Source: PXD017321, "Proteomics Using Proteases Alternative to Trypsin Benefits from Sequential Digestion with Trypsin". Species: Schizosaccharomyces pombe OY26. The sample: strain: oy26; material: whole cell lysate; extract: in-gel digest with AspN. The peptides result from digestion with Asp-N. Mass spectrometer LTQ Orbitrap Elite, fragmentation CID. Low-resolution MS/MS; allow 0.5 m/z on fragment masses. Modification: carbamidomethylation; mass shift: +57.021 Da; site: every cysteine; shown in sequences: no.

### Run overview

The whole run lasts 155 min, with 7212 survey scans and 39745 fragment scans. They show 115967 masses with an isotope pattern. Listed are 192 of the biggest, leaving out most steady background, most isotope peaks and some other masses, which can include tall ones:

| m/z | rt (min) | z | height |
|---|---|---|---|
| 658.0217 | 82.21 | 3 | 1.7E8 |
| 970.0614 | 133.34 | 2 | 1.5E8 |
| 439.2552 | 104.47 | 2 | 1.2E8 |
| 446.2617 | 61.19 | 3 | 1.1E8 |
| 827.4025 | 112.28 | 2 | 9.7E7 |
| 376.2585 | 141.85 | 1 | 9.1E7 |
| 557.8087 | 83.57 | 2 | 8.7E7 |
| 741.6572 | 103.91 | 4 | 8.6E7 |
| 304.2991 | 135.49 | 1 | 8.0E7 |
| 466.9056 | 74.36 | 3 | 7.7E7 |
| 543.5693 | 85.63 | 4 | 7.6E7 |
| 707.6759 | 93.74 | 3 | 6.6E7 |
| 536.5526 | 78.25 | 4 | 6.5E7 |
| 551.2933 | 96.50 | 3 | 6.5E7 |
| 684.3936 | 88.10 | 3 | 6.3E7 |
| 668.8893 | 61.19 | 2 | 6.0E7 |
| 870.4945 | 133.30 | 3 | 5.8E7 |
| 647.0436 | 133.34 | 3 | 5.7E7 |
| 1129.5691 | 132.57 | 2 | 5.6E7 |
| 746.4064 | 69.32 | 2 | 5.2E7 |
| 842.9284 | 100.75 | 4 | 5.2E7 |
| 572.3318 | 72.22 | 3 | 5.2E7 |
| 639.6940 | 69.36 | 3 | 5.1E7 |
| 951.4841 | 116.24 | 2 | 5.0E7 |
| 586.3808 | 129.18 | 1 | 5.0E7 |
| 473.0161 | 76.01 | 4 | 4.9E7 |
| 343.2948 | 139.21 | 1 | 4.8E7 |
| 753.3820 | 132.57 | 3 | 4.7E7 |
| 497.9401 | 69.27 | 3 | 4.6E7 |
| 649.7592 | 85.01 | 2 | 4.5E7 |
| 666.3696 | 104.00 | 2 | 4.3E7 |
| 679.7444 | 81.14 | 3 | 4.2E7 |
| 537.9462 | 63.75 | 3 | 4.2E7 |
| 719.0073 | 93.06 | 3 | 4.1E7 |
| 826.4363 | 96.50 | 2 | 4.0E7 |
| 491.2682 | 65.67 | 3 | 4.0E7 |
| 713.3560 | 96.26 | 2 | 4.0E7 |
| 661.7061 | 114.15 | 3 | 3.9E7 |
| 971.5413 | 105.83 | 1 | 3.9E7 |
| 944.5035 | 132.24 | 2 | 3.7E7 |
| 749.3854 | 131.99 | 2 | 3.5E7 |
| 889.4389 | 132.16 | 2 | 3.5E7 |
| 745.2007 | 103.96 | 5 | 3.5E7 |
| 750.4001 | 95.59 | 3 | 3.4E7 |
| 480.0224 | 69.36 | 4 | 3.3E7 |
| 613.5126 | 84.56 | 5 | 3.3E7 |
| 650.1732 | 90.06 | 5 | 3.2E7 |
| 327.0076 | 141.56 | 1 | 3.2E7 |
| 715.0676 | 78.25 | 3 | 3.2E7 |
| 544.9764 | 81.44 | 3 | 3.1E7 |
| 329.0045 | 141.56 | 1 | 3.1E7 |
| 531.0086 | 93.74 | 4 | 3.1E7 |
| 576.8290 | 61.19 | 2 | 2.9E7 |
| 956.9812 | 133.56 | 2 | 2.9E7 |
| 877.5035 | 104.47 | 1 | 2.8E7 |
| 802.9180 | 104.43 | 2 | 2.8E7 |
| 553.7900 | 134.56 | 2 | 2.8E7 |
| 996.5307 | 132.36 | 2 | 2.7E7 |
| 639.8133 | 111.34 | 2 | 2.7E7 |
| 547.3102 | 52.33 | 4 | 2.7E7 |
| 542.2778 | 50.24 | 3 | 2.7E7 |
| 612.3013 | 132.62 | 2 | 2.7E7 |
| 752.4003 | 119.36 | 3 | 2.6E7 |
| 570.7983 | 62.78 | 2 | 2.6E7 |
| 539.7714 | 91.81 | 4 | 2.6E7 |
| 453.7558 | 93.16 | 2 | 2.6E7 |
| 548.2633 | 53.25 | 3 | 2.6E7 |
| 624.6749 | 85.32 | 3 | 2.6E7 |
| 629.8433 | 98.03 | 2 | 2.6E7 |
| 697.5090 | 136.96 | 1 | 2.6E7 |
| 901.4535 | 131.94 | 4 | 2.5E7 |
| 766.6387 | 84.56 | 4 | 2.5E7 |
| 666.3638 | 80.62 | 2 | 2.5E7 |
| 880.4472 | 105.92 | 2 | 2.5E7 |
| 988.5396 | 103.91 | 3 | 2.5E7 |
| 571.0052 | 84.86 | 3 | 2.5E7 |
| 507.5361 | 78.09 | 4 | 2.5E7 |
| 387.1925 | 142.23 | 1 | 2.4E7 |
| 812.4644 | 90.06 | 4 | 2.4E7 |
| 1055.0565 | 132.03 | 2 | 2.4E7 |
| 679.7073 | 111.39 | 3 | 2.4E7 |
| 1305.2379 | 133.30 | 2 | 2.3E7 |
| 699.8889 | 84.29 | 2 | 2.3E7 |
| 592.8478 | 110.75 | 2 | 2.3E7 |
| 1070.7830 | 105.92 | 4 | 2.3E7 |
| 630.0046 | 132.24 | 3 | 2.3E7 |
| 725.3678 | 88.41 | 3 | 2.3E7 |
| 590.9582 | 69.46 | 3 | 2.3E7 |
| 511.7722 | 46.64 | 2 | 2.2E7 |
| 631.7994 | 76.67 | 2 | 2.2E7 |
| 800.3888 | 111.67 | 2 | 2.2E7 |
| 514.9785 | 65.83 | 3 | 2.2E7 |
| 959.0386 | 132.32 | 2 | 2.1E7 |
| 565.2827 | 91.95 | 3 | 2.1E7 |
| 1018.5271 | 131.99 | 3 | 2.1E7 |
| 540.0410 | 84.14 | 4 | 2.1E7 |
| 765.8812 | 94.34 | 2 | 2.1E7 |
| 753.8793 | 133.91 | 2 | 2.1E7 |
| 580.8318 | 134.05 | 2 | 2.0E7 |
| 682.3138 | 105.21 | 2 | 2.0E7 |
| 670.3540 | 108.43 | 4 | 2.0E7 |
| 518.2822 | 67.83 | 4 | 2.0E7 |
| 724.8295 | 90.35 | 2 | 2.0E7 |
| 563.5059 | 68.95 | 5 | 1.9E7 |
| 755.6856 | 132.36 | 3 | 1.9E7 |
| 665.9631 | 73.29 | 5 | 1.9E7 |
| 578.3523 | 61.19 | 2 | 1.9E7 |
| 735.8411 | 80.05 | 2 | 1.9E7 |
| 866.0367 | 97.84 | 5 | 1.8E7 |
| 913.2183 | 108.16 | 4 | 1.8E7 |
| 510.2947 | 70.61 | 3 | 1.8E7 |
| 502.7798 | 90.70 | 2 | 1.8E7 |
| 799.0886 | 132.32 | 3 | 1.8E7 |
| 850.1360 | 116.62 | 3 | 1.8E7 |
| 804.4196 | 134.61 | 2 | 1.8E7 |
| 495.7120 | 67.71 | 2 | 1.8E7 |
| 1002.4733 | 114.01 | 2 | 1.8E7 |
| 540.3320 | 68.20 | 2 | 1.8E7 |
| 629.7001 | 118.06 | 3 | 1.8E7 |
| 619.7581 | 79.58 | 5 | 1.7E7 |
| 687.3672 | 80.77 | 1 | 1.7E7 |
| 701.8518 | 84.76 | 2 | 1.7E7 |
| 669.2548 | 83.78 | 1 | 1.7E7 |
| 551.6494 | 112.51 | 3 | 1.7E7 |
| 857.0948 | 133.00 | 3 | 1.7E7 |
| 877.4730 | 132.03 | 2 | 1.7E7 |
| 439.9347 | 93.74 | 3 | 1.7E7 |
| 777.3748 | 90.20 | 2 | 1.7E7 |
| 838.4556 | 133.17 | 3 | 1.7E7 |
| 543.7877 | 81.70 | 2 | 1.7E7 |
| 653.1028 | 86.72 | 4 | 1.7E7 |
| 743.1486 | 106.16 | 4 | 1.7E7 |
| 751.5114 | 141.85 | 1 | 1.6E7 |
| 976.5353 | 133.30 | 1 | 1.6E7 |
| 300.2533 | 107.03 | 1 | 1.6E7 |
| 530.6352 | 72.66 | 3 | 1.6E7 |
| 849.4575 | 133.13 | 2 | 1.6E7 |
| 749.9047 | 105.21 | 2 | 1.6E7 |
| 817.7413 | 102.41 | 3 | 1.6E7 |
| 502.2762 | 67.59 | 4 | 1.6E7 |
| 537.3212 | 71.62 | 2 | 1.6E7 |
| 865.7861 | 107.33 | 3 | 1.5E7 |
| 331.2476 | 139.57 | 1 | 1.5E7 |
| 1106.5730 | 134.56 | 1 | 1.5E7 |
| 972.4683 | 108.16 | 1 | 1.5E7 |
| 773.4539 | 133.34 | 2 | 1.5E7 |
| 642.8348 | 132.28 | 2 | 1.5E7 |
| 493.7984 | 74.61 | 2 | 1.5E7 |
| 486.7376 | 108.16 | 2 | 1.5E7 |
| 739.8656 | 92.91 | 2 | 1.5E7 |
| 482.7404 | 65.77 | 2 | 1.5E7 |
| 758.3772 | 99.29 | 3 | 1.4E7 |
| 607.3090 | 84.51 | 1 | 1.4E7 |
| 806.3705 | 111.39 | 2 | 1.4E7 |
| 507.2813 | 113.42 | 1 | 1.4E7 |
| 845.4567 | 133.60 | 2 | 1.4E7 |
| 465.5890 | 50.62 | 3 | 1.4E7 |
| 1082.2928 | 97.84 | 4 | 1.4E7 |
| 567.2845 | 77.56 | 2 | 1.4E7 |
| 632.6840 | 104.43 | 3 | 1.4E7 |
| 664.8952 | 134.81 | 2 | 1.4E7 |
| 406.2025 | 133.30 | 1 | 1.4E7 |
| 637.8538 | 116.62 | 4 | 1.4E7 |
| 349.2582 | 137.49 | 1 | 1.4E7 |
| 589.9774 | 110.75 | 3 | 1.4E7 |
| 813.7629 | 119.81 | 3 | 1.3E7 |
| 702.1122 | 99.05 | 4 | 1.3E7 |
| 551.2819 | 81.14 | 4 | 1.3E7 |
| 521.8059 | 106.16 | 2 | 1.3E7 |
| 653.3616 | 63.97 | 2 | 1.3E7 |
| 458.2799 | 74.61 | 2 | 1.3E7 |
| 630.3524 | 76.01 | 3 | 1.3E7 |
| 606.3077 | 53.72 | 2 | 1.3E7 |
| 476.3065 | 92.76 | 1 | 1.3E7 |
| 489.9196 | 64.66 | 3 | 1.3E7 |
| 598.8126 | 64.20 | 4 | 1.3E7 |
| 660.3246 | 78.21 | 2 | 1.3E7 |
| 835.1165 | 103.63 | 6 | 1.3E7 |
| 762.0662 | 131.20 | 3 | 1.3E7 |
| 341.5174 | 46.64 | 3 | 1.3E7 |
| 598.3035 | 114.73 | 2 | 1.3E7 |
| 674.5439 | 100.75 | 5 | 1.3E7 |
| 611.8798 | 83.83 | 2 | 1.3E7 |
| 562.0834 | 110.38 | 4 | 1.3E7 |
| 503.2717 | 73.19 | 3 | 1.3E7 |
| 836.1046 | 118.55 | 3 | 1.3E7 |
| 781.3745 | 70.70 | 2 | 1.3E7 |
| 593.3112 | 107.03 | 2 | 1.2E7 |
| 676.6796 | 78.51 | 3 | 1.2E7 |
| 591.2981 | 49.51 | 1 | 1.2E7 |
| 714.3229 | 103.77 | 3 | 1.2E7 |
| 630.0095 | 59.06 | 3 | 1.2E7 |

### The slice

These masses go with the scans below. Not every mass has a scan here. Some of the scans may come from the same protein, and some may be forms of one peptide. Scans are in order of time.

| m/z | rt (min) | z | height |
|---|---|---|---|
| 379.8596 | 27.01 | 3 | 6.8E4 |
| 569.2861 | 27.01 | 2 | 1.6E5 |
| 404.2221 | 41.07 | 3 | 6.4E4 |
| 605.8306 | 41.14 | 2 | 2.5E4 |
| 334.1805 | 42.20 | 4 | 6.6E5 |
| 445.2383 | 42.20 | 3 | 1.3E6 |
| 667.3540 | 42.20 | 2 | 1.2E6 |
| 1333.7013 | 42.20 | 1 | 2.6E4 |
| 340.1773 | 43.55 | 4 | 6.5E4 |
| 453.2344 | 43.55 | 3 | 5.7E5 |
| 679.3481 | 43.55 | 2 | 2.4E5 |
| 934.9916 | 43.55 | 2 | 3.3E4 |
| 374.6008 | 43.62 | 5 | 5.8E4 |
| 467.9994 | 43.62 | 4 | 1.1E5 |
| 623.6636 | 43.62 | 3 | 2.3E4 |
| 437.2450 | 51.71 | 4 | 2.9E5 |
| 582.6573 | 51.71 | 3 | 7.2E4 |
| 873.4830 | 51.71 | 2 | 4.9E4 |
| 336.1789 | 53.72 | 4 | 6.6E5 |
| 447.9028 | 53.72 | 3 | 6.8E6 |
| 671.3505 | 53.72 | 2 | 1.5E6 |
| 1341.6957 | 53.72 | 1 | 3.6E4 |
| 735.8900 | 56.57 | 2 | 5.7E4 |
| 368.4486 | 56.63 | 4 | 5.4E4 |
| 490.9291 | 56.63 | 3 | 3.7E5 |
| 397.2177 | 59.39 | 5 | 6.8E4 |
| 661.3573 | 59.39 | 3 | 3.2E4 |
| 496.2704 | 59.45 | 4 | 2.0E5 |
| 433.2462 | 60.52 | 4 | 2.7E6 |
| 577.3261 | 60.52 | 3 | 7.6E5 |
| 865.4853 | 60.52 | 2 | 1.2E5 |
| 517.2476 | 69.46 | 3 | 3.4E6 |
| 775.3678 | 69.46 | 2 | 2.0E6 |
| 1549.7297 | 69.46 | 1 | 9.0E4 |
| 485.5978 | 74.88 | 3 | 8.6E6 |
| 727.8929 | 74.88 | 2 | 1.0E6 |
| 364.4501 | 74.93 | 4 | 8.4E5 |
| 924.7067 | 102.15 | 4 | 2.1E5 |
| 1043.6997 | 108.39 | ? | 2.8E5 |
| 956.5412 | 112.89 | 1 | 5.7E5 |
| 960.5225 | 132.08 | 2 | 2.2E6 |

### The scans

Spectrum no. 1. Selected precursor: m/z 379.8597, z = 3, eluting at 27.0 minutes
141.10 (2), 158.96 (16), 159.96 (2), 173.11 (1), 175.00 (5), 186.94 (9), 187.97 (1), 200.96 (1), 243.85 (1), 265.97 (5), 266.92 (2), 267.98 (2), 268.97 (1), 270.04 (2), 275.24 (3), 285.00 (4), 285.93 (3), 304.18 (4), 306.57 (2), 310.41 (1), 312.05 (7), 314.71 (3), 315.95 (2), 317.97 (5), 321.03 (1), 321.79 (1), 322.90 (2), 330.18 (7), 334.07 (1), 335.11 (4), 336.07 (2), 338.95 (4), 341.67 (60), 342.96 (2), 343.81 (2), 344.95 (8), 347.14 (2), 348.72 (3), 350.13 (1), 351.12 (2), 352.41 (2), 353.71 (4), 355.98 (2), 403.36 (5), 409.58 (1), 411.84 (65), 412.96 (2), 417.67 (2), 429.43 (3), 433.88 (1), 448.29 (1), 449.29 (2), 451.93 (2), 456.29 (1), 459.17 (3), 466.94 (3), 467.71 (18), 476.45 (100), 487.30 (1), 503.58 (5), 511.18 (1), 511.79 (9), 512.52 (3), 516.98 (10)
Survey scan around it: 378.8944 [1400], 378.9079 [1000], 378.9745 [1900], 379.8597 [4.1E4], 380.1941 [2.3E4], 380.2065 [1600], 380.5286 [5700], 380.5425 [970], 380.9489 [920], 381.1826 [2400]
Call: DAEYRKAER (confidence 0.99)
Peak identities: 158.96 a2; 175.00 y1; 186.94 b2; 304.18 y2; 341.67 y8 3+; 411.84 y6 2+; 467.71 y7-NH3 2+ or y7-H2O 2+; 476.45 y7 2+; 511.79 y8 2+

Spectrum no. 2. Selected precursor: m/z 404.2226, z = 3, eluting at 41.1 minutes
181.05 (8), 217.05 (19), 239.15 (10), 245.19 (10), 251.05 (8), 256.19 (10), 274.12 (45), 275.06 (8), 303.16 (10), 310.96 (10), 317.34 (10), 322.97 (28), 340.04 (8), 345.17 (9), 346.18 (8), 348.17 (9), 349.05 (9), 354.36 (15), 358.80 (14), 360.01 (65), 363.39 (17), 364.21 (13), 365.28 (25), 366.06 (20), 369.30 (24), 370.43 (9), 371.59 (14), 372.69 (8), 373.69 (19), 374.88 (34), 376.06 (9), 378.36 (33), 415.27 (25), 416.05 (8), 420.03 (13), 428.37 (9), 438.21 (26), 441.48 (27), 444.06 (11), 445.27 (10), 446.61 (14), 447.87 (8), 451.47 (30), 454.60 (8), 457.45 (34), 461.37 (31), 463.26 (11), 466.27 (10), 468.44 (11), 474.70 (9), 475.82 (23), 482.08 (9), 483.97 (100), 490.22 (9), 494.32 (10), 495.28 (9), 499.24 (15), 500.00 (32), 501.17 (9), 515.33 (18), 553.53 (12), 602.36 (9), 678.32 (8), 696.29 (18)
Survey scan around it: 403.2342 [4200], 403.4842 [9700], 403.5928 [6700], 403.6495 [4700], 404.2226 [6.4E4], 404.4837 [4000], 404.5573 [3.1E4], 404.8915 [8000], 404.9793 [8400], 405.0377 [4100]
Call: DEHINSLVRK (confidence 0.99)
Peak identities: 217.05 a2; 245.19 b2; 303.16 y2; 358.80 y6 2+; 415.27 y7 2+; 483.97 y8 2+; 515.33 y4; 602.36 y5; 696.29 b6

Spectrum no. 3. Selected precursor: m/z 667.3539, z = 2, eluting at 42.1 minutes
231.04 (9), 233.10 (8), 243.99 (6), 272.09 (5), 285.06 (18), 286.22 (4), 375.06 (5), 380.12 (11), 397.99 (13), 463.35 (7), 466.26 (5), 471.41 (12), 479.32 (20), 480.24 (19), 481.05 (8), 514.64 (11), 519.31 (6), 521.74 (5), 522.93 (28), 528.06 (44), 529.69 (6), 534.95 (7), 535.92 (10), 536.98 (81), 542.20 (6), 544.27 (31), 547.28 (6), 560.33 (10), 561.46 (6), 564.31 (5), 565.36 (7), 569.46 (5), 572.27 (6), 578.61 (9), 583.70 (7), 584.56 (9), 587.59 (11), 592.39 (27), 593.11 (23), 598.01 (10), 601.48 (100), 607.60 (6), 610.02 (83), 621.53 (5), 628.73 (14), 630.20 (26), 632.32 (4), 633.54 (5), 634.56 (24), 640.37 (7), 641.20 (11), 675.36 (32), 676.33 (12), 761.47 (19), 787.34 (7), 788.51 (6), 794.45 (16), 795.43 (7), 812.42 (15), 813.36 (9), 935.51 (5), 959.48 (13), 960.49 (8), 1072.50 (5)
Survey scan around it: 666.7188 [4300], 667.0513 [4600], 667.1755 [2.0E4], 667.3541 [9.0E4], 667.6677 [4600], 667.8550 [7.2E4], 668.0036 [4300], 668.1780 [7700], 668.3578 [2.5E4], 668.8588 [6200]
Call: DRKFKHFIEGG (confidence 0.99)
Peak identities: 272.09 b2; 375.06 y4; 519.31 a4; 522.93 y9-H2O 2+; 536.98 b8 2+; 547.28 b4; 601.48 b9 2+; 610.02 y10 2+; 641.20 y6-H2O; 675.36 b5; 676.33 b5 13C; 787.34 y7; 794.45 b6-H2O; 812.42 b6; 813.36 b6 13C; 959.48 b7; 960.49 b7 13C; 1072.50 b8

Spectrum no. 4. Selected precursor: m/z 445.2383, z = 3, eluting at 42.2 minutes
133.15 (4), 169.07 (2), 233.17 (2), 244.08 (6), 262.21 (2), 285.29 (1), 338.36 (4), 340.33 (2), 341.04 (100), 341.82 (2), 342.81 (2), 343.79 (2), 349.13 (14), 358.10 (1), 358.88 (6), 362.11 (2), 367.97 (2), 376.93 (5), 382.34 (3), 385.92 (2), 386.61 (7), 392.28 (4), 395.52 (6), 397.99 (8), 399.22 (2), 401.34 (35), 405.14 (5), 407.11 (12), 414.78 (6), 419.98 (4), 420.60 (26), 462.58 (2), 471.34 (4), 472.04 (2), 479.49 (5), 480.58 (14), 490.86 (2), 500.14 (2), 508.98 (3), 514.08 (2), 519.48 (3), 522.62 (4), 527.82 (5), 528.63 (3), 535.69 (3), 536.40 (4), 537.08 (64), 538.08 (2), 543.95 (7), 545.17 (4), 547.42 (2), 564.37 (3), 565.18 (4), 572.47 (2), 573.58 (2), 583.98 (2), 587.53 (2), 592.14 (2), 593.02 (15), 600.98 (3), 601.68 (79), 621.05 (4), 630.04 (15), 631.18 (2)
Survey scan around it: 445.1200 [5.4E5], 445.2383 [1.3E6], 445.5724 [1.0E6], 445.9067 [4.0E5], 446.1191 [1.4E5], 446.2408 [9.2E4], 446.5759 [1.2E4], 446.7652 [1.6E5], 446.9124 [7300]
Call: DRKFKHFIEGG (confidence 0.99)
Peak identities: 133.15 y2; 349.13 y9-H2O 3+; 397.99 b6-H2O 2+; 401.34 b9 3+; 407.11 b6 2+ or y10 3+; 420.60 b10 3+; 480.58 b7 2+; 537.08 b8 2+; 601.68 b9 2+; 630.04 b10 2+

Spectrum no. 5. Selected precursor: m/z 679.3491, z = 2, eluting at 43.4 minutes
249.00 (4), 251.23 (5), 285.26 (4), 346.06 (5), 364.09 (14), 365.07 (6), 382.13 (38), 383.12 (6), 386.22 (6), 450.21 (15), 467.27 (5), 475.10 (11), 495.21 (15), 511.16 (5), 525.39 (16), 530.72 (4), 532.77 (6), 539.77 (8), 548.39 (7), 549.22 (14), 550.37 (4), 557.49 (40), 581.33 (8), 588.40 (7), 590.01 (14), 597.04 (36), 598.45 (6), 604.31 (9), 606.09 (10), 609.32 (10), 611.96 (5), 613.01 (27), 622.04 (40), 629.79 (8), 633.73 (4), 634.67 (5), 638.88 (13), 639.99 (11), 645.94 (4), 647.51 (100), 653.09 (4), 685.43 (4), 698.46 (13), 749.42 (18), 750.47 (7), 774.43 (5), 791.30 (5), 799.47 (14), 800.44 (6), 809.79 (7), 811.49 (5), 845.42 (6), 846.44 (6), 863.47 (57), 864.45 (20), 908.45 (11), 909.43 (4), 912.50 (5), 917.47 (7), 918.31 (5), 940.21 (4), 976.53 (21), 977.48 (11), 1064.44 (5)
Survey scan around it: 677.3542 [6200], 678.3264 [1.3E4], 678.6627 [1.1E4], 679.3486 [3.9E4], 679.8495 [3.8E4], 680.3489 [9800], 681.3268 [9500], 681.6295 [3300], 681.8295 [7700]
Against scan 2, the neutral mass is about 147.04 Da heavier. Shifted by that mass, divided by the ion's charge: scan 2's y2 to 450.21 (y3 here), y5 to 749.42 (y6 here), y8 2+ to 557.49 (y9 2+ here).
Call: DEHINSLVRKM(ox) (confidence 0.99)
Peak identities: 364.09 b3-H2O; 382.13 b3; 383.12 b3 13C; 450.21 y3; 467.27 a4; 495.21 b4; 549.22 y4; 550.37 y4 13C; 557.49 y9 2+; 597.04 b10 2+; 609.32 b5; 613.01 y10-H2O 2+; 622.04 y10 2+; 749.42 y6; 750.47 y6 13C; 791.30 b7-H2O; 845.42 y7-H2O; 846.44 y7-NH3; 863.47 y7; 864.45 y7 13C; 908.45 b8; 909.43 b8 13C; 976.53 y8; 977.48 y8 13C; 1064.44 b9

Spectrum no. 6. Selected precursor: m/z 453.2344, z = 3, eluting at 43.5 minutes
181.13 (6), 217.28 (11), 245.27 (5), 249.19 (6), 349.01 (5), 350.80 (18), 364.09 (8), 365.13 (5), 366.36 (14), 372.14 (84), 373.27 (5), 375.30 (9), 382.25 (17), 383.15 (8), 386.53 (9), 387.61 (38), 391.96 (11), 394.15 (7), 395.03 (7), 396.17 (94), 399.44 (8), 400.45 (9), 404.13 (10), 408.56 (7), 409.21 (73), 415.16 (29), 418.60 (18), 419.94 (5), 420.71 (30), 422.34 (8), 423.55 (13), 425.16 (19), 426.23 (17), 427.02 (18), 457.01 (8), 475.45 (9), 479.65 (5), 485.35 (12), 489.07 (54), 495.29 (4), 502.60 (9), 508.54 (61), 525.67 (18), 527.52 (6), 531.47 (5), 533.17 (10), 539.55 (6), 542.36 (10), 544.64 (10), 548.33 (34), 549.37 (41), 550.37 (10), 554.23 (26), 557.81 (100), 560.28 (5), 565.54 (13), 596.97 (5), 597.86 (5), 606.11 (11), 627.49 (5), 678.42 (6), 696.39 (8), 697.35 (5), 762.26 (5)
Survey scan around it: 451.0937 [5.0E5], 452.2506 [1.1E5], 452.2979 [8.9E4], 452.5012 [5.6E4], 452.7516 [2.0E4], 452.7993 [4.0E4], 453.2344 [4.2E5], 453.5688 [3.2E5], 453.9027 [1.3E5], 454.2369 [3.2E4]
Same neutral mass as scan 5, at another charge and at about the same time. Shared peaks include that scan's b3, b4, b10 2+, y4 and y9 2+.
Call: DEHINSLVRKM(ox) (confidence 0.99)
Peak identities: 245.27 b2; 364.09 b3-H2O; 372.14 y9 3+; 375.30 y6 2+; 382.25 b3; 396.17 b7-H2O 2+; 415.16 y10 3+; 489.07 y8 2+; 495.29 b4; 533.17 b9 2+; 549.37 y4; 550.37 y4 13C; 557.81 y9 2+; 596.97 b10 2+; 696.39 b6; 697.35 b6 13C

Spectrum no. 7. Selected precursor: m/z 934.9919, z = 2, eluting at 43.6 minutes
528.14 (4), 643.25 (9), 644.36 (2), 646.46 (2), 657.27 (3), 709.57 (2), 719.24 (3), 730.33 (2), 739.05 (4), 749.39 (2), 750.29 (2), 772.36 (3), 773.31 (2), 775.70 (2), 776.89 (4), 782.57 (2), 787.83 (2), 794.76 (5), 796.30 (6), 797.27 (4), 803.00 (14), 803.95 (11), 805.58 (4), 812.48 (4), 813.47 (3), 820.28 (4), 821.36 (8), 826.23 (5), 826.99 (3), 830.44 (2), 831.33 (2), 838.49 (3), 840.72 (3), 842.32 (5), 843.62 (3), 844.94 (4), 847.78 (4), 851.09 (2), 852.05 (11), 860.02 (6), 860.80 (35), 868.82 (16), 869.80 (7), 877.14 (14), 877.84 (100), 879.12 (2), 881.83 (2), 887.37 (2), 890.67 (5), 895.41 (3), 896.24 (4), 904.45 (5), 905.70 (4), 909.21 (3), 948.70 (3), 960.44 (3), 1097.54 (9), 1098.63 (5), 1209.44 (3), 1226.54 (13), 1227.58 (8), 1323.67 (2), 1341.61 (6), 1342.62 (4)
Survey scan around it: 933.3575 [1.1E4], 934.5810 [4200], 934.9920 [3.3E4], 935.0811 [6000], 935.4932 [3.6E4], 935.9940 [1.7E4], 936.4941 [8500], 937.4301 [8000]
Call: DAGKRDEHINSLVRKM (confidence 0.99)
Peak identities: 528.14 b5; 643.25 b6; 644.36 b6 13C; 646.46 y5; 772.36 b7; 830.44 y7-NH3; 860.80 b15 2+; 877.84 y15 2+; 960.44 y8; 1097.54 y9; 1098.63 y9 13C; 1226.54 y10; 1227.58 y10 13C; 1323.67 y11-H2O; 1341.61 y11; 1342.62 y11 13C

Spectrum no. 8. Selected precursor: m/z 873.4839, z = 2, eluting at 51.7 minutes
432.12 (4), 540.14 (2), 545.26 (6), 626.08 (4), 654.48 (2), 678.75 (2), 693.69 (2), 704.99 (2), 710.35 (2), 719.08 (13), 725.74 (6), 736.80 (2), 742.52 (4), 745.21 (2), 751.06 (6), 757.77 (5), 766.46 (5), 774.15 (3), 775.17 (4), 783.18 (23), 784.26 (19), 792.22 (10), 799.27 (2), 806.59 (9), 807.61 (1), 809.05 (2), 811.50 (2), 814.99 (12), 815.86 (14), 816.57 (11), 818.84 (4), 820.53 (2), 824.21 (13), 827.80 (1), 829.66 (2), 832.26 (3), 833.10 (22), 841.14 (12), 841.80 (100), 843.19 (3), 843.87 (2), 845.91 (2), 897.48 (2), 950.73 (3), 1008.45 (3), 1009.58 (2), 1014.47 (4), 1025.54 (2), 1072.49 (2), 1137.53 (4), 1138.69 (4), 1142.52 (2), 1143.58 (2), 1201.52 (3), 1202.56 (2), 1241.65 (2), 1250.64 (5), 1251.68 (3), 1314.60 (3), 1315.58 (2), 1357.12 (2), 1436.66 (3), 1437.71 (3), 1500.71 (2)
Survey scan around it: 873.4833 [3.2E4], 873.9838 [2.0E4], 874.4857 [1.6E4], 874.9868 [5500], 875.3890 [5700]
Call: DM(ox)KNVKRLAEIGEKV (confidence 0.99)
Peak identities: 432.12 y4; 545.26 y5; 814.99 b14 2+; 815.86 y14 2+; 1014.47 y9; 1201.52 b10; 1202.56 b10 13C; 1314.60 b11; 1315.58 b11 13C; 1500.71 b13

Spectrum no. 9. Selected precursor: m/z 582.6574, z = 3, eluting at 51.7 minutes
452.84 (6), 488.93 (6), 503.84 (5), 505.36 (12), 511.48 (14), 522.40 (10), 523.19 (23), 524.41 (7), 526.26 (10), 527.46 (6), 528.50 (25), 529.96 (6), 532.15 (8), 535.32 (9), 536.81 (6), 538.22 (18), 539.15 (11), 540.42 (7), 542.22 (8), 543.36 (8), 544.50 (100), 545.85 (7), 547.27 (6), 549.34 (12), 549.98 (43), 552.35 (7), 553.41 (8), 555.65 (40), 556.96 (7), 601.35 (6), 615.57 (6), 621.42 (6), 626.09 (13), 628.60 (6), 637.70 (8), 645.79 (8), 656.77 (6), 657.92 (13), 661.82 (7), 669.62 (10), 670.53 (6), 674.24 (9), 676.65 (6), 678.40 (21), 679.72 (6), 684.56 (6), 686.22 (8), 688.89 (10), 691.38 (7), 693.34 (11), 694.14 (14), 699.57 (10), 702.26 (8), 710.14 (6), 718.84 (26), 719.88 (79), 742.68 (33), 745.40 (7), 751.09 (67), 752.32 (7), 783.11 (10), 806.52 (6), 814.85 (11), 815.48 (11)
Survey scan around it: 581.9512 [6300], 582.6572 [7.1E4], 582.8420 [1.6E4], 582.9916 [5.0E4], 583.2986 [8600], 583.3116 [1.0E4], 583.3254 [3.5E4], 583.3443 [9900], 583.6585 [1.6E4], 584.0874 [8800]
Call: DM(ox)KNVKRLAEIGEKV (confidence 0.99)
Peak identities: 544.50 y14 3+; 657.92 b11 2+; 674.24 y6; 678.40 y12 2+; 742.68 y13 2+; 745.40 y7; 751.09 b13 2+; 814.85 b14 2+

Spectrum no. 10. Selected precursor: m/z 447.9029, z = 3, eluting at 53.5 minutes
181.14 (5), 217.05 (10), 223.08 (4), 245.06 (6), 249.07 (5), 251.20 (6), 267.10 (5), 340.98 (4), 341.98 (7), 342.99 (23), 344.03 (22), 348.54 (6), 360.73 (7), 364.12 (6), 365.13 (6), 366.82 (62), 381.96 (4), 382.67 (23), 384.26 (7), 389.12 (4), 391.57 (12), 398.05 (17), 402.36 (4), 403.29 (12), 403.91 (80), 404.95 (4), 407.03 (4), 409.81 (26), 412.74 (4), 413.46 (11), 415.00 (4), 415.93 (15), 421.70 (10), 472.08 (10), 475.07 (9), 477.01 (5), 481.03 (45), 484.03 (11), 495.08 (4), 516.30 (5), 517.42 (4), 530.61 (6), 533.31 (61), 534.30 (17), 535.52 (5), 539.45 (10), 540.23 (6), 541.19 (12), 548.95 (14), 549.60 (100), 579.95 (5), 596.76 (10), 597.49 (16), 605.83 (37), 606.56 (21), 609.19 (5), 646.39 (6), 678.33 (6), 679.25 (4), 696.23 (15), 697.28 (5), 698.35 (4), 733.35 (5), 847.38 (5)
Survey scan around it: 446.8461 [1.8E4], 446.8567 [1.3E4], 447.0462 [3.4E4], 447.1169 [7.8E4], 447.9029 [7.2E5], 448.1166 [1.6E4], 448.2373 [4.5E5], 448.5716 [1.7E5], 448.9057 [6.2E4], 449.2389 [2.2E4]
Relative to scan 6, this peptide measures about 15.99 Da lighter. The peaks in common include scan 6's b2, b4, b6 and b10 2+. Moved by the same mass, divided by the ion's charge: scan 6's y4 to 533.31, y8 2+ to 481.03, y9 2+ to 549.60, y9 3+ to 366.82, y10 3+ to 409.81.
Call: DEHINSLVRKM (confidence 0.99)
Peak identities: 217.05 a2; 245.06 b2; 364.12 b3-H2O; 366.82 y9 3+; 409.81 y10 3+; 481.03 y8 2+; 495.08 b4; 516.30 y4-NH3; 533.31 y4; 534.30 y4 13C; 549.60 y9 2+; 596.76 b10 2+; 609.19 b5; 646.39 y5; 696.23 b6; 697.28 b6 13C; 733.35 y6; 847.38 y7

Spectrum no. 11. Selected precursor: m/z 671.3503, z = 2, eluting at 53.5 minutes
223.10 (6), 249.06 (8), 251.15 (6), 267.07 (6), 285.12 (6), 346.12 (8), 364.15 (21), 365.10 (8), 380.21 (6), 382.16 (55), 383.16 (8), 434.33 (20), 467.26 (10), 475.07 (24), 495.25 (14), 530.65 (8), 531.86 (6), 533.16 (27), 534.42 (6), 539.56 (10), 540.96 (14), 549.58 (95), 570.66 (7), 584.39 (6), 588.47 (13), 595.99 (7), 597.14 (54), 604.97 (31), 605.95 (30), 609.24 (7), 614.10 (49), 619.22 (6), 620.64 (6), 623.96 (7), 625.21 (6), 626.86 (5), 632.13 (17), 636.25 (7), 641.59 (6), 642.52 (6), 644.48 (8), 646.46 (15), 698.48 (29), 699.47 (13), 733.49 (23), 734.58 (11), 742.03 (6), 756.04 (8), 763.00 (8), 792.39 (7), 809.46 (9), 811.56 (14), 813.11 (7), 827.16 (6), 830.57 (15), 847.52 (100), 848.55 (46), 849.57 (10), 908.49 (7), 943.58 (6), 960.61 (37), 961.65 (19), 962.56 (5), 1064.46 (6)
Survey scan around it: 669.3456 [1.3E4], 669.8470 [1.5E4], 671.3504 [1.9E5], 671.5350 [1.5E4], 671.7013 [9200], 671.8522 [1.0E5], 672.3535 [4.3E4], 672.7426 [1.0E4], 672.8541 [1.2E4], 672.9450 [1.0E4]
The same neutral mass as scan 10, at another charge and at about the same time. Recurring here: scan 10's b4, b5, b10 2+, y5, y6, y7 and y9 2+.
Call: DEHINSLVRKM (confidence 0.99)
Peak identities: 364.15 b3-H2O; 382.16 b3; 383.16 b3 13C; 434.33 y3; 467.26 a4; 495.25 b4; 549.58 y9 2+; 597.14 b10 2+; 604.97 y10-H2O 2+; 609.24 b5; 614.10 y10 2+; 646.46 y5; 733.49 y6; 734.58 y6 13C; 792.39 b7-NH3; 809.46 b7; 830.57 y7-NH3; 847.52 y7; 848.55 y7 13C; 908.49 b8; 943.58 y8-NH3; 960.61 y8; 961.65 y8 13C; 1064.46 b9

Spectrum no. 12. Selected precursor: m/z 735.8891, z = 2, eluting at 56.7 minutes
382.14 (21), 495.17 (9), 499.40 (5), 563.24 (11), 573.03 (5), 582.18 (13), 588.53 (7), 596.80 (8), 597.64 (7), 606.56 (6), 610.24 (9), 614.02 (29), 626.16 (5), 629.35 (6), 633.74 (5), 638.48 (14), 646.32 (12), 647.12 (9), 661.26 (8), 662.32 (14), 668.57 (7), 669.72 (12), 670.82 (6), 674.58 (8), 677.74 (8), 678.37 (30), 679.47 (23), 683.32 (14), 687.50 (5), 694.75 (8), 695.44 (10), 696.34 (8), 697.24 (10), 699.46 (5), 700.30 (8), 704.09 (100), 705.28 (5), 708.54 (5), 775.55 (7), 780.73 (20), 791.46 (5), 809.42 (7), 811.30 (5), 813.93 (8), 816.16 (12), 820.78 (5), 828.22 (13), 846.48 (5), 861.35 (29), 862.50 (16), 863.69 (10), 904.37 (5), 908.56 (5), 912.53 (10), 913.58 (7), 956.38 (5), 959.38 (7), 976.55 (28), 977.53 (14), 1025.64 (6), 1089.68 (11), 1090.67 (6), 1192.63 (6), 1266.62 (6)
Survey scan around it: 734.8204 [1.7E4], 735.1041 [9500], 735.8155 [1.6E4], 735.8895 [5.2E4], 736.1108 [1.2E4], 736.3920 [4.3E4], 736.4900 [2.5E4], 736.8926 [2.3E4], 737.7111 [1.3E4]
Compared with scan 5, the neutral mass is about 113.08 Da heavier. The peaks in common include scan 5's b3, b4, b8 and b10 2+. Moved by the same mass: scan 5's y3 to 563.24 (y4 here), y4 to 662.32 (y5 here), y6 to 862.50 (y7 here), y7 to 976.55 (y8 here), y8 to 1089.68 (y9 here).
Call: DEHINSLVRKM(ox)L (confidence 0.99)
Peak identities: 382.14 b3; 495.17 b4; 563.24 y4; 596.80 b10 2+; 614.02 y10 2+; 662.32 y5; 678.37 y11 2+; 775.55 y6; 791.46 b7-H2O; 809.42 b7; 862.50 y7; 863.69 y7 13C; 908.56 b8; 976.55 y8; 977.53 y8 13C; 1089.68 y9; 1090.67 y9 13C; 1192.63 b10

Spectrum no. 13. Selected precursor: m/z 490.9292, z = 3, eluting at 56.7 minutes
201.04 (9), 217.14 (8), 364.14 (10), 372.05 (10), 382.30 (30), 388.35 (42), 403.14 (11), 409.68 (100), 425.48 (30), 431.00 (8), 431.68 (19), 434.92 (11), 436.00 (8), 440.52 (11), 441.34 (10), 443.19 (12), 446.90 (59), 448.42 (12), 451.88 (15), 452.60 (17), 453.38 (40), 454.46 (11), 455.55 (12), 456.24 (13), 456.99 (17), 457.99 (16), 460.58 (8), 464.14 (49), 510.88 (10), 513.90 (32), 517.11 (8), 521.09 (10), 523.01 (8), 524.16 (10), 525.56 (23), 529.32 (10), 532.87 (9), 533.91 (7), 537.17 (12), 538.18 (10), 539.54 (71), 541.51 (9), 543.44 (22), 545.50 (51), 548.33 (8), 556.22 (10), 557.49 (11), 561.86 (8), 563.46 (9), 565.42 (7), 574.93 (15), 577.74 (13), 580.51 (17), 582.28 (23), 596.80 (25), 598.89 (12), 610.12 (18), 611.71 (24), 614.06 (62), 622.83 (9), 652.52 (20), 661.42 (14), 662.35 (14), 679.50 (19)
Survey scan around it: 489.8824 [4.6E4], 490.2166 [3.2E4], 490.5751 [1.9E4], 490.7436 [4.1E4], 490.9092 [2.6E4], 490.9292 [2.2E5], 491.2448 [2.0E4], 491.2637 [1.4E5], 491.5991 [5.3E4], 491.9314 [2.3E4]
The same neutral mass as scan 12, at another charge and at about the same time. Recurring here: scan 12's b3, b10 2+, y4 and y10 2+.
Call: DEHINSLVRKM(ox)L (confidence 0.99)
Peak identities: 364.14 b3-H2O or y9 3+; 382.30 b3; 388.35 y6 2+; 409.68 y10 3+; 532.87 b9 2+; 545.50 y9 2+; 563.46 y4; 596.80 b10 2+; 614.06 y10 2+

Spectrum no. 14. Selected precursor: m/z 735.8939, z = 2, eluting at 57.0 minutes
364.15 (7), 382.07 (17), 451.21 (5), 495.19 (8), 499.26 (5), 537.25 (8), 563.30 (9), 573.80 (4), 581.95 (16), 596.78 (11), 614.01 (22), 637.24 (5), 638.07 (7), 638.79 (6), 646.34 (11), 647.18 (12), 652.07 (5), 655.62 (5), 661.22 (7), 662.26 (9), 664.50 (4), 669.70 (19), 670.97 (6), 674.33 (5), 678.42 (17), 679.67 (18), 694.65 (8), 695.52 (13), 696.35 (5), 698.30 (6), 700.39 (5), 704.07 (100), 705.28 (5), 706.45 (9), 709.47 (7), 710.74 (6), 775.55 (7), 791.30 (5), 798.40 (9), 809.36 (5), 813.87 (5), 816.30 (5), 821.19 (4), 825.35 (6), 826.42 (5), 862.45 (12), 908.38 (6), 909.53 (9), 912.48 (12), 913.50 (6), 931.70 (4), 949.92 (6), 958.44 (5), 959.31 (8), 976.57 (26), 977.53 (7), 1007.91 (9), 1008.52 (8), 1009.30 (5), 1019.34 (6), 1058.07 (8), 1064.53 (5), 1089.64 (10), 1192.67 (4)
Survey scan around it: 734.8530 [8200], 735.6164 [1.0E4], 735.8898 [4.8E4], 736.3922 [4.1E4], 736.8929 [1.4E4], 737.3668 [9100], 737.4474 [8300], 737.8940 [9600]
Same neutral mass as scan 13, in a different charge state and at about the same time. Recurring here: scan 13's b3, b10 2+, y4 and y10 2+.
Call: DEHINSLVRKM(ox)L (confidence 0.99)
Peak identities: 364.15 b3-H2O; 382.07 b3; 495.19 b4; 563.30 y4; 596.78 b10 2+; 614.01 y10 2+; 662.26 y5; 678.42 y11 2+; 775.55 y6; 791.30 b7-H2O; 809.36 b7; 862.45 y7; 908.38 b8; 958.44 y8-H2O; 976.57 y8; 977.53 y8 13C; 1064.53 b9; 1089.64 y9; 1192.67 b10

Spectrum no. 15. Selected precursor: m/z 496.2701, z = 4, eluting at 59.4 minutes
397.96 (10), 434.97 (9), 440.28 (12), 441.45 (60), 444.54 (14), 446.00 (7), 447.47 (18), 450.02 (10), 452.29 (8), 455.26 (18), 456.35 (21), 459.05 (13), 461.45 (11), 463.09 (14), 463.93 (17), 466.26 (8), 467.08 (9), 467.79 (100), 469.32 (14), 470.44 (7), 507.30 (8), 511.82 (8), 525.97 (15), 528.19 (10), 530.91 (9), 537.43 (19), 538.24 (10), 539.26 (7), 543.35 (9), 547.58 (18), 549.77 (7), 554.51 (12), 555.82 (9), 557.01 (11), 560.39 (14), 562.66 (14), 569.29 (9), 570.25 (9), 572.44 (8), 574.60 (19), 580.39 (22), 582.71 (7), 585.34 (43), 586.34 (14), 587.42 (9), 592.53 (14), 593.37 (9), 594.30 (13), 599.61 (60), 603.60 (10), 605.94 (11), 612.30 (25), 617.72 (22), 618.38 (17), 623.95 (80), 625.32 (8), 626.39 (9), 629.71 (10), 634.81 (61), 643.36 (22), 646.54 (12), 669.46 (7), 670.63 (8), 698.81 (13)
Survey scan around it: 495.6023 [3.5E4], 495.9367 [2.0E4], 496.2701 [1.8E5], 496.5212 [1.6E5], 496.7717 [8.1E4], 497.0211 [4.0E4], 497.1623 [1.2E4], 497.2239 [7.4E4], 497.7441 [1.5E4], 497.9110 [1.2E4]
Call: DAGKRDEHINSLVRKML (confidence 0.99)
Peak identities: 599.61 y15 3+; 605.94 y10 2+; 625.32 b6-H2O; 643.36 b6; 646.54 y5; 670.63 y11 2+

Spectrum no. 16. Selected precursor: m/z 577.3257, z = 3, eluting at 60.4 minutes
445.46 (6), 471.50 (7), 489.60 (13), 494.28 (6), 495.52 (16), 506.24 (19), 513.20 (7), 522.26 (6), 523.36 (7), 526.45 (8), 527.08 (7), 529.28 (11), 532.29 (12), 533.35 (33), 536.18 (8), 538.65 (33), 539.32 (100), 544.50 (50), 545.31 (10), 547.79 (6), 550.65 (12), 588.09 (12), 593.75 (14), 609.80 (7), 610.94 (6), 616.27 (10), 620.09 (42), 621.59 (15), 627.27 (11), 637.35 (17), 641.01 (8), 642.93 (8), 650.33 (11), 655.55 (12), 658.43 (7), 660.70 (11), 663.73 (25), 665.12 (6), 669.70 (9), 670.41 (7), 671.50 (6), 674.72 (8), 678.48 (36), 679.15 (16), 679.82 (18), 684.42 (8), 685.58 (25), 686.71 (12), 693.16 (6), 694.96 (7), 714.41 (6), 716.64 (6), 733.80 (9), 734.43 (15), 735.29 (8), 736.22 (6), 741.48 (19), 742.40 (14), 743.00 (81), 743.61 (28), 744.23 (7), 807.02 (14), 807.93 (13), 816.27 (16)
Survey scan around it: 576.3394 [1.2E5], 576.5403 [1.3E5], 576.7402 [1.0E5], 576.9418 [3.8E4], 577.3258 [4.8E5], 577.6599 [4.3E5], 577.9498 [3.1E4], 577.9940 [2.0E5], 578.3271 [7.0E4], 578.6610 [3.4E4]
Call: DMKNVKRLAEIGEKV (confidence 0.99)
Peak identities: 538.65 b14 3+; 539.32 y14 3+; 621.59 y11 2+; 678.48 y12 2+ or b12 2+; 807.02 b14 2+

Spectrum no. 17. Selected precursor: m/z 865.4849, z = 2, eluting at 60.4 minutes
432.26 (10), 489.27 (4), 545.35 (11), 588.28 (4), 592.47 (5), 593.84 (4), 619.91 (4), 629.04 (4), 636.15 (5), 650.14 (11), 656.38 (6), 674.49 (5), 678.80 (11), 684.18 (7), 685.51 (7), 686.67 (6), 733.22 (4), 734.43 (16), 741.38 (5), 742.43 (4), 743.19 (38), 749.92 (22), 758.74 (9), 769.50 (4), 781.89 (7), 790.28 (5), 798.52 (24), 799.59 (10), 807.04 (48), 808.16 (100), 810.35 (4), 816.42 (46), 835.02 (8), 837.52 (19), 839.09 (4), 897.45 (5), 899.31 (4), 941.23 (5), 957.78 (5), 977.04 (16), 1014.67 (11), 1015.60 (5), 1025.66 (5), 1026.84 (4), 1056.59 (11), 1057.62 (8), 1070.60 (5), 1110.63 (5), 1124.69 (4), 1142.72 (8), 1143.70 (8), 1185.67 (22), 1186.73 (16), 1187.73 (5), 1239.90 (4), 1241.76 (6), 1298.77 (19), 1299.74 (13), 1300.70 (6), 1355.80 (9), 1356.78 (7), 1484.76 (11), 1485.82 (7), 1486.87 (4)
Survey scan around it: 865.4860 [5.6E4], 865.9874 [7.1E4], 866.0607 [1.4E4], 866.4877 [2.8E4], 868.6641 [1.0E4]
Relative to scan 9, this peptide measures about 16.00 Da lighter. Recurring here: that scan's y6. Moved by the same mass, divided by the ion's charge: scan 9's b11 2+ to 650.14, b14 2+ to 807.04.
Call: DMKNVKRLAEIGEKV (confidence 0.99)
Peak identities: 432.26 y4; 489.27 b4; 545.35 y5; 588.28 b5; 650.14 b11 2+; 656.38 y6-H2O; 674.49 y6; 678.80 y12 2+ or b12 2+; 807.04 b14 2+; 808.16 y14 2+; 1014.67 y9; 1015.60 y9 13C; 1056.59 b9; 1057.62 b9 13C; 1124.69 y10-H2O; 1142.72 y10; 1185.67 b10; 1186.73 b10 13C; 1241.76 y11; 1298.77 b11; 1299.74 b11 13C; 1355.80 y12 or b12; 1484.76 b13; 1485.82 b13 13C

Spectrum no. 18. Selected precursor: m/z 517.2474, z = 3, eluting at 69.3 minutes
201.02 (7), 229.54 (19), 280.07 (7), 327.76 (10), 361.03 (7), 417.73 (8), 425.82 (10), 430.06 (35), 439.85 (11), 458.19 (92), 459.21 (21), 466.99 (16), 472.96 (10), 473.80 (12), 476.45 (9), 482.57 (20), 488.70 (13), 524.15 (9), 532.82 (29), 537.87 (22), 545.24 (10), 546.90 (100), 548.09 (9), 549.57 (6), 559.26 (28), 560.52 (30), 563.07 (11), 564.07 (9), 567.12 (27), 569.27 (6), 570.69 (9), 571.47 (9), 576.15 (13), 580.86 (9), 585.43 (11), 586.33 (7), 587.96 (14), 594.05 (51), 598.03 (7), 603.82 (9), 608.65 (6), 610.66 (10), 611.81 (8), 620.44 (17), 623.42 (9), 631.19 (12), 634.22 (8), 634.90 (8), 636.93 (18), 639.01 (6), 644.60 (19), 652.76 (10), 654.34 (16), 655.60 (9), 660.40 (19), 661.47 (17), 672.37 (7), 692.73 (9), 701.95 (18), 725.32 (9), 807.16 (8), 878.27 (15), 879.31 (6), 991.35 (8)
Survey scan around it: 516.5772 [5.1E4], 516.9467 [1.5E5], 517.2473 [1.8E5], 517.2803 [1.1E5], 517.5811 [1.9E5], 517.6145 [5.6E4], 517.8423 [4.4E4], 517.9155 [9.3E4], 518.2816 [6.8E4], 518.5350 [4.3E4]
Call: DEHYVYALTPGRE (confidence 0.99)
Peak identities: 280.07 y5 2+; 361.03 y3; 439.85 b7 2+; 458.19 y4; 459.21 y4 13C; 537.87 b9-H2O 2+; 545.24 b4; 546.90 b9 2+; 559.26 y5; 672.37 y6; 701.95 b12 2+; 807.16 b6; 878.27 b7; 879.31 b7 13C; 991.35 b8

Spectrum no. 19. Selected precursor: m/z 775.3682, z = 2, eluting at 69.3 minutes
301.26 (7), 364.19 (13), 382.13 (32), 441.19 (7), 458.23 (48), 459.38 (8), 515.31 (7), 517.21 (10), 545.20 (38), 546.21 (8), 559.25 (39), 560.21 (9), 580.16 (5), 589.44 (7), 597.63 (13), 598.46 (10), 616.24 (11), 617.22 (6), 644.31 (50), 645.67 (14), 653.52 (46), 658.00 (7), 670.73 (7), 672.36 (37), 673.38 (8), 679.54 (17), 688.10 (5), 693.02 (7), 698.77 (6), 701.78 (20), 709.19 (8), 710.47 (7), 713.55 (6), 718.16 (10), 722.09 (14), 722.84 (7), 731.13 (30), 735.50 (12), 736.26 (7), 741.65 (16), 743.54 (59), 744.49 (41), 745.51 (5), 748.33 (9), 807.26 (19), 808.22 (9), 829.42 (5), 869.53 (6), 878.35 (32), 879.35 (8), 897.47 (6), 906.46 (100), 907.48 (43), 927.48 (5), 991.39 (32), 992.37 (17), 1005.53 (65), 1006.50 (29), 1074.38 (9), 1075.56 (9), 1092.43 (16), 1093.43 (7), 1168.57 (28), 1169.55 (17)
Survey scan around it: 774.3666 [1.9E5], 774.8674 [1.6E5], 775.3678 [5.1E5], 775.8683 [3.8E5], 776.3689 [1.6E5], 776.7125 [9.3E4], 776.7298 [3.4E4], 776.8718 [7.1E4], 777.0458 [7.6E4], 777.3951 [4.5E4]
Same neutral mass as scan 18, in a different charge state and at about the same time. Shared peaks include scan 18's b4, b6, b7, b8, y4, y5 and y6.
Call: DEHYVYALTPGRE (confidence 0.99)
Peak identities: 364.19 b3-H2O; 382.13 b3; 441.19 y4-NH3; 458.23 y4; 459.38 y4 13C; 517.21 a4; 545.20 b4; 546.21 b4 13C; 559.25 y5; 560.21 y5 13C; 616.24 a5; 644.31 b5; 653.52 y11 2+; 672.36 y6; 673.38 y6 13C; 718.16 y12 2+; 743.54 y7; 807.26 b6; 808.22 b6 13C; 878.35 b7; 879.35 b7 13C; 906.46 y8; 907.48 y8 13C; 991.39 b8; 992.37 b8 13C; 1005.53 y9; 1006.50 y9 13C; 1092.43 b9; 1093.43 b9 13C; 1168.57 y10; 1169.55 y10 13C

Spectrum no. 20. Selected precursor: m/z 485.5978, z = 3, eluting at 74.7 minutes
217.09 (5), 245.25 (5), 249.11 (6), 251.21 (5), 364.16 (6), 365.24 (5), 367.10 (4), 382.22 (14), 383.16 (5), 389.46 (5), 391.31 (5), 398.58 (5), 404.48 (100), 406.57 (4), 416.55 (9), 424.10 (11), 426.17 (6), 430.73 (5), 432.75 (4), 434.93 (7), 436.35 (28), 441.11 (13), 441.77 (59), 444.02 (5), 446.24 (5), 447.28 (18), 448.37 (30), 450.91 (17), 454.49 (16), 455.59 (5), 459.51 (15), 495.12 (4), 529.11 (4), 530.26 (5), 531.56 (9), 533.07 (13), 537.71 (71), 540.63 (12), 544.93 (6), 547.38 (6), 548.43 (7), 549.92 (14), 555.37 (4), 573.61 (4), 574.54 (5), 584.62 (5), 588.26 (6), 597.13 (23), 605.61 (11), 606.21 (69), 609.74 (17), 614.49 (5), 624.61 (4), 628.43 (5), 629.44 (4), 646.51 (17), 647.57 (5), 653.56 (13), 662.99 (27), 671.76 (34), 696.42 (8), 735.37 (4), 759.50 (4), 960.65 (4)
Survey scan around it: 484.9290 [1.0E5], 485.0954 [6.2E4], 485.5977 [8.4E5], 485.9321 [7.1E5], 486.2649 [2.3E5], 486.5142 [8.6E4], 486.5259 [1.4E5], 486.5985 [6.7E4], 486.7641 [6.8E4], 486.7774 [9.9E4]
Relative to scan 12, the neutral mass is about 15.99 Da lighter. Shared peaks include scan 12's b3. Moved by the same mass, divided by the ion's charge: scan 12's y4 to 547.38, y5 to 646.51, y6 to 759.50, y8 to 960.65, y10 2+ to 606.21.
Call: DEHINSLVRKML (confidence 0.99)
Peak identities: 217.09 a2; 364.16 b3-H2O; 382.22 b3; 383.16 b3 13C; 391.31 y3; 404.48 y10 3+; 424.10 y7 2+; 533.07 b9 2+; 537.71 y9 2+; 547.38 y4; 597.13 b10 2+ or y10-H2O 2+; 606.21 y10 2+; 628.43 y5-H2O; 646.51 y5; 647.57 y5 13C; 653.56 b11-H2O 2+; 696.42 b6; 759.50 y6; 960.65 y8

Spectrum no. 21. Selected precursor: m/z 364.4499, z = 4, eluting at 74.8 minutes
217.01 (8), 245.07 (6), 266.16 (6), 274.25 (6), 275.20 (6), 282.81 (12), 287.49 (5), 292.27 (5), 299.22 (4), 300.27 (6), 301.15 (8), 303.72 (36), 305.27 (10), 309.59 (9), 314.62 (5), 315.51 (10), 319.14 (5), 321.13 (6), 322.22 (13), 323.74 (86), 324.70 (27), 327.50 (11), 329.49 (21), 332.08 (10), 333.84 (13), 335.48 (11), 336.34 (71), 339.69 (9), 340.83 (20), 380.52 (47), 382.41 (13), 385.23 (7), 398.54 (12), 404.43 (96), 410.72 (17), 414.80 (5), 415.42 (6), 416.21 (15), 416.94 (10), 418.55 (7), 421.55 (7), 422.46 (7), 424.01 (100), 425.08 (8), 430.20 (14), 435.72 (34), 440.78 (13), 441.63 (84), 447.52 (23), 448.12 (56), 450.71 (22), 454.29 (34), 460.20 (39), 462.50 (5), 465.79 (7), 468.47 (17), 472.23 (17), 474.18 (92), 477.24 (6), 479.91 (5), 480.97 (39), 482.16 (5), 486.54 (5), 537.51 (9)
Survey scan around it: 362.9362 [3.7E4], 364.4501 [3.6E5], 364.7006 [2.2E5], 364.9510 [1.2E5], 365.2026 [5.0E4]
The same neutral mass as scan 20, at another charge and at about the same time. Recurring here: scan 20's y7 2+, y9 2+ and y10 3+.
Call: DEHINSLVRKML (confidence 0.99)
Peak identities: 305.27 b5 2+; 380.52 y6 2+; 404.43 y10 3+; 424.01 y7 2+; 480.97 y8 2+; 537.51 y9 2+

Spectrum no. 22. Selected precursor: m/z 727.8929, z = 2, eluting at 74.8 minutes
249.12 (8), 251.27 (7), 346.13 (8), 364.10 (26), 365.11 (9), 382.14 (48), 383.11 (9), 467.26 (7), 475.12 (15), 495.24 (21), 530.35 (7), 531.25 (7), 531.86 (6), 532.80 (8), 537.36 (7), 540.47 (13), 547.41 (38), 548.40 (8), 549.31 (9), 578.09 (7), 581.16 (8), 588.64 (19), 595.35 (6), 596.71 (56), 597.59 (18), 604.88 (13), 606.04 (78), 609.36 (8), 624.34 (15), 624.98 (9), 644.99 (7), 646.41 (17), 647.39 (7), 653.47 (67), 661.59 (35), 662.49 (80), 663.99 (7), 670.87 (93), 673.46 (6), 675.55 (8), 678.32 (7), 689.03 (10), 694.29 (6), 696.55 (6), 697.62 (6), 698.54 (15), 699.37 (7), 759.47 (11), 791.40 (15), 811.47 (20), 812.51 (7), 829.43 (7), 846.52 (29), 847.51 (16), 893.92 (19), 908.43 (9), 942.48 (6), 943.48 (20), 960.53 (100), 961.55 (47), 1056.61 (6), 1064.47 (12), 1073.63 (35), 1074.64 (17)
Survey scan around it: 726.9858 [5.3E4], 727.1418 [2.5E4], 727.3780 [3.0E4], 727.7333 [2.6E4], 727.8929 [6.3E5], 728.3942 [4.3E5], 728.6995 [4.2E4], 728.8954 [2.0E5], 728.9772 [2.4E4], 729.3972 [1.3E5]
The same neutral mass as scan 20, at another charge and at about the same time. The peaks in common include that scan's b3, b9 2+, y4, y5, y6, y8, y9 2+ and y10 2+.
Call: DEHINSLVRKML (confidence 0.99)
Peak identities: 364.10 b3-H2O; 365.11 b3-H2O 13C; 382.14 b3; 383.11 b3 13C; 467.26 a4; 495.24 b4; 530.35 y4-NH3; 532.80 b9 2+; 537.36 y9 2+; 547.41 y4; 548.40 y4 13C; 606.04 y10 2+; 609.36 b5; 646.41 y5; 647.39 y5 13C; 662.49 b11 2+; 670.87 y11 2+; 678.32 b6-H2O; 759.47 y6; 791.40 b7-H2O; 829.43 y7-NH3; 846.52 y7; 847.51 y7 13C; 908.43 b8; 942.48 y8-H2O; 960.53 y8; 961.55 y8 13C; 1056.61 y9-NH3; 1064.47 b9; 1073.63 y9; 1074.64 y9 13C

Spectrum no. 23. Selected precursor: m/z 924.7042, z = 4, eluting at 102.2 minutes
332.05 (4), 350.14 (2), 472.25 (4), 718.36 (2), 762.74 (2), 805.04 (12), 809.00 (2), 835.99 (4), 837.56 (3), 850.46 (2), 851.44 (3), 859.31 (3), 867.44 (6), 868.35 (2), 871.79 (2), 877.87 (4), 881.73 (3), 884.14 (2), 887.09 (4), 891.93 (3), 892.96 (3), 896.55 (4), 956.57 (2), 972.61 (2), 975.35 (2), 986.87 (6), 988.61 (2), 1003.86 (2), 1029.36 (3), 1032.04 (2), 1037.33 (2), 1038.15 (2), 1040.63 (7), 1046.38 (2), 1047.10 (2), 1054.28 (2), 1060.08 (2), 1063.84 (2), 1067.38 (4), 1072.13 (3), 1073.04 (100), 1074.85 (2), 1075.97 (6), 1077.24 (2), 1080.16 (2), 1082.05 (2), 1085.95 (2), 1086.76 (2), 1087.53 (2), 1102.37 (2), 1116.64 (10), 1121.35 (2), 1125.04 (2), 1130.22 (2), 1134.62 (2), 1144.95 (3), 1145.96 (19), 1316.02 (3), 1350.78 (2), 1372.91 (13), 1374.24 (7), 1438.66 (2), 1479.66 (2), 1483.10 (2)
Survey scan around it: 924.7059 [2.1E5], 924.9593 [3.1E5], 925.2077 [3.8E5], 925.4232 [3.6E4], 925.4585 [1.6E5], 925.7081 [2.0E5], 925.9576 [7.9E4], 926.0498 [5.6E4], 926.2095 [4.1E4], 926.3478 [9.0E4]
Call: DFSMPCEEAIEKVKSGEIKVIKMAVCEDPDKL (confidence 0.99)
Peak identities: 332.05 b3-H2O; 472.25 y4; 859.31 y7-NH3; 867.44 b7; 868.35 b7 13C; 975.35 y8; 1067.38 b9; 1073.04 y28 3+; 1116.64 y29 3+; 1130.22 y20 2+

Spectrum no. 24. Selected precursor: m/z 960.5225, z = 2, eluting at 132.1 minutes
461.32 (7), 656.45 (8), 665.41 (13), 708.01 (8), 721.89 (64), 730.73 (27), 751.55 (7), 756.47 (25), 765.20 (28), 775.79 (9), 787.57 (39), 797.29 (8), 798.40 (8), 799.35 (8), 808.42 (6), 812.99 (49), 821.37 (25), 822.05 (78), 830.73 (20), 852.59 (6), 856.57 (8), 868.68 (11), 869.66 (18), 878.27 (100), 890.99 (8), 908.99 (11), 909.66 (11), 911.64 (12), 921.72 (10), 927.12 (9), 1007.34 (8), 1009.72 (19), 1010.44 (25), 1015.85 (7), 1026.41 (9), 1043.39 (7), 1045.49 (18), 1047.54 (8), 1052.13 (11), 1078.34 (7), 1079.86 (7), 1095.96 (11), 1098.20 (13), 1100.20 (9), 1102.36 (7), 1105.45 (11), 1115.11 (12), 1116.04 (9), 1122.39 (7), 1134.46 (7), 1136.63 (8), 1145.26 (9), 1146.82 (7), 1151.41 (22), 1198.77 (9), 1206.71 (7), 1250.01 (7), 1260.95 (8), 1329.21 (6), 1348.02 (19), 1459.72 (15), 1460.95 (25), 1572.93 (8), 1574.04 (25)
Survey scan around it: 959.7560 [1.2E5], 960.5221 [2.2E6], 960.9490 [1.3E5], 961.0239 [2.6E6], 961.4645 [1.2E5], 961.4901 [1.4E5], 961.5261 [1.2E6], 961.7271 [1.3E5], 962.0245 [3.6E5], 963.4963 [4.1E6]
Call: DNAIIEAALGKYSILSIE (confidence 0.90)
Peak identities: 461.32 y4; 656.45 b6; 730.73 b14 2+; 830.73 b16 2+; 878.27 b17-H2O 2+; 911.64 b9; 1009.72 y9; 1079.86 b11-NH3; 1459.72 b14; 1572.93 b15

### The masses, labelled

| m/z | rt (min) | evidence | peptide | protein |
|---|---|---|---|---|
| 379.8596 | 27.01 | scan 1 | DAEYRKAER | rpl701 |
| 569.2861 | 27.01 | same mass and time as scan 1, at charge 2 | DAEYRKAER | rpl701 |
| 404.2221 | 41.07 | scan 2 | DEHINSLVRK | rpl701 |
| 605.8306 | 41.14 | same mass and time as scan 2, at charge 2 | DEHINSLVRK | rpl701 |
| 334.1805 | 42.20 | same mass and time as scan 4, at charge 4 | DRKFKHFIEGG | rpl701 |
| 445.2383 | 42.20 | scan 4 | DRKFKHFIEGG | rpl701 |
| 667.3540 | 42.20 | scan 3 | DRKFKHFIEGG | rpl701 |
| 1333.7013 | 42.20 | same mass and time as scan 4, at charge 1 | DRKFKHFIEGG | rpl701 |
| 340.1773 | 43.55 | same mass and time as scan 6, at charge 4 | DEHINSLVRKM(ox) | rpl701 |
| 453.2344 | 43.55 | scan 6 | DEHINSLVRKM(ox) | rpl701 |
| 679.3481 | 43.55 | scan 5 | DEHINSLVRKM(ox) | rpl701 |
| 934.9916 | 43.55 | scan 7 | DAGKRDEHINSLVRKM | rpl701 |
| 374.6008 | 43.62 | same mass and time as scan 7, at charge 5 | DAGKRDEHINSLVRKM | rpl701 |
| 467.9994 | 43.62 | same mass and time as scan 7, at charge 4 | DAGKRDEHINSLVRKM | rpl701 |
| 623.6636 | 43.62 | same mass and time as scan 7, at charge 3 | DAGKRDEHINSLVRKM | rpl701 |
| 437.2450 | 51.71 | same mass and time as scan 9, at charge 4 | DM(ox)KNVKRLAEIGEKV | SPAC25B8.12c |
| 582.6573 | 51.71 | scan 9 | DM(ox)KNVKRLAEIGEKV | SPAC25B8.12c |
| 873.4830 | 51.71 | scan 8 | DM(ox)KNVKRLAEIGEKV | SPAC25B8.12c |
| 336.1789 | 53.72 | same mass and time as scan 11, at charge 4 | DEHINSLVRKM | rpl701 |
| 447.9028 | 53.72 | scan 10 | DEHINSLVRKM | rpl701 |
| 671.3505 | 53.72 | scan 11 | DEHINSLVRKM | rpl701 |
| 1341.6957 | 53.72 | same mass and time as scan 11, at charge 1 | DEHINSLVRKM | rpl701 |
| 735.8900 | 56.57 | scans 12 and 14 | DEHINSLVRKM(ox)L | rpl701 |
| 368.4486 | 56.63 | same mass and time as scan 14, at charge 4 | DEHINSLVRKM(ox)L | rpl701 |
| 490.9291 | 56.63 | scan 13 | DEHINSLVRKM(ox)L | rpl701 |
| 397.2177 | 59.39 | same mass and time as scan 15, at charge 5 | DAGKRDEHINSLVRKML | rpl701 |
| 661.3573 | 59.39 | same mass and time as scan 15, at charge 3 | DAGKRDEHINSLVRKML | rpl701 |
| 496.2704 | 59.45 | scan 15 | DAGKRDEHINSLVRKML | rpl701 |
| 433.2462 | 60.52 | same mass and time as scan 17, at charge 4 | DMKNVKRLAEIGEKV | SPAC25B8.12c |
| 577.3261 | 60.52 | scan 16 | DMKNVKRLAEIGEKV | SPAC25B8.12c |
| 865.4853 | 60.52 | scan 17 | DMKNVKRLAEIGEKV | SPAC25B8.12c |
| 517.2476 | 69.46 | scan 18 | DEHYVYALTPGRE | SPAC25B8.12c |
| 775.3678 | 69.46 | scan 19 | DEHYVYALTPGRE | SPAC25B8.12c |
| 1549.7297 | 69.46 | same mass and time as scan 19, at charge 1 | DEHYVYALTPGRE | SPAC25B8.12c |
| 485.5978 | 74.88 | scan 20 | DEHINSLVRKML | rpl701 |
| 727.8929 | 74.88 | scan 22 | DEHINSLVRKML | rpl701 |
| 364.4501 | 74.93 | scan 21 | DEHINSLVRKML | rpl701 |
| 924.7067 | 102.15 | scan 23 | DFSMPCEEAIEKVKSGEIKVIKMAVCEDPDKL | SPAC25B8.12c |
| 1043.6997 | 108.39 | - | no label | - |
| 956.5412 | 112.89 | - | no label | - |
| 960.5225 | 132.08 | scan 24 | DNAIIEAALGKYSILSIE | rpl701 |

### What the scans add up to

- Scans 1, 2, 3, 4, 5, 6, 7, 10, 11, 12, 13, 14, 15, 20, 21, 22 and 24: 8 peptides of Large ribosomal subunit protein uL30C (rpl701, O60143). These scans cover residues 60-68, 173-190 and 224-251 of its 251 residues.
- Scans 8, 9, 16, 17, 18, 19 and 23: 3 peptides of Uncharacterized hydrolase C25B8.12c (SPAC25B8.12c, Q9UTA6). These scans cover residues 123-182 of its 303 residues.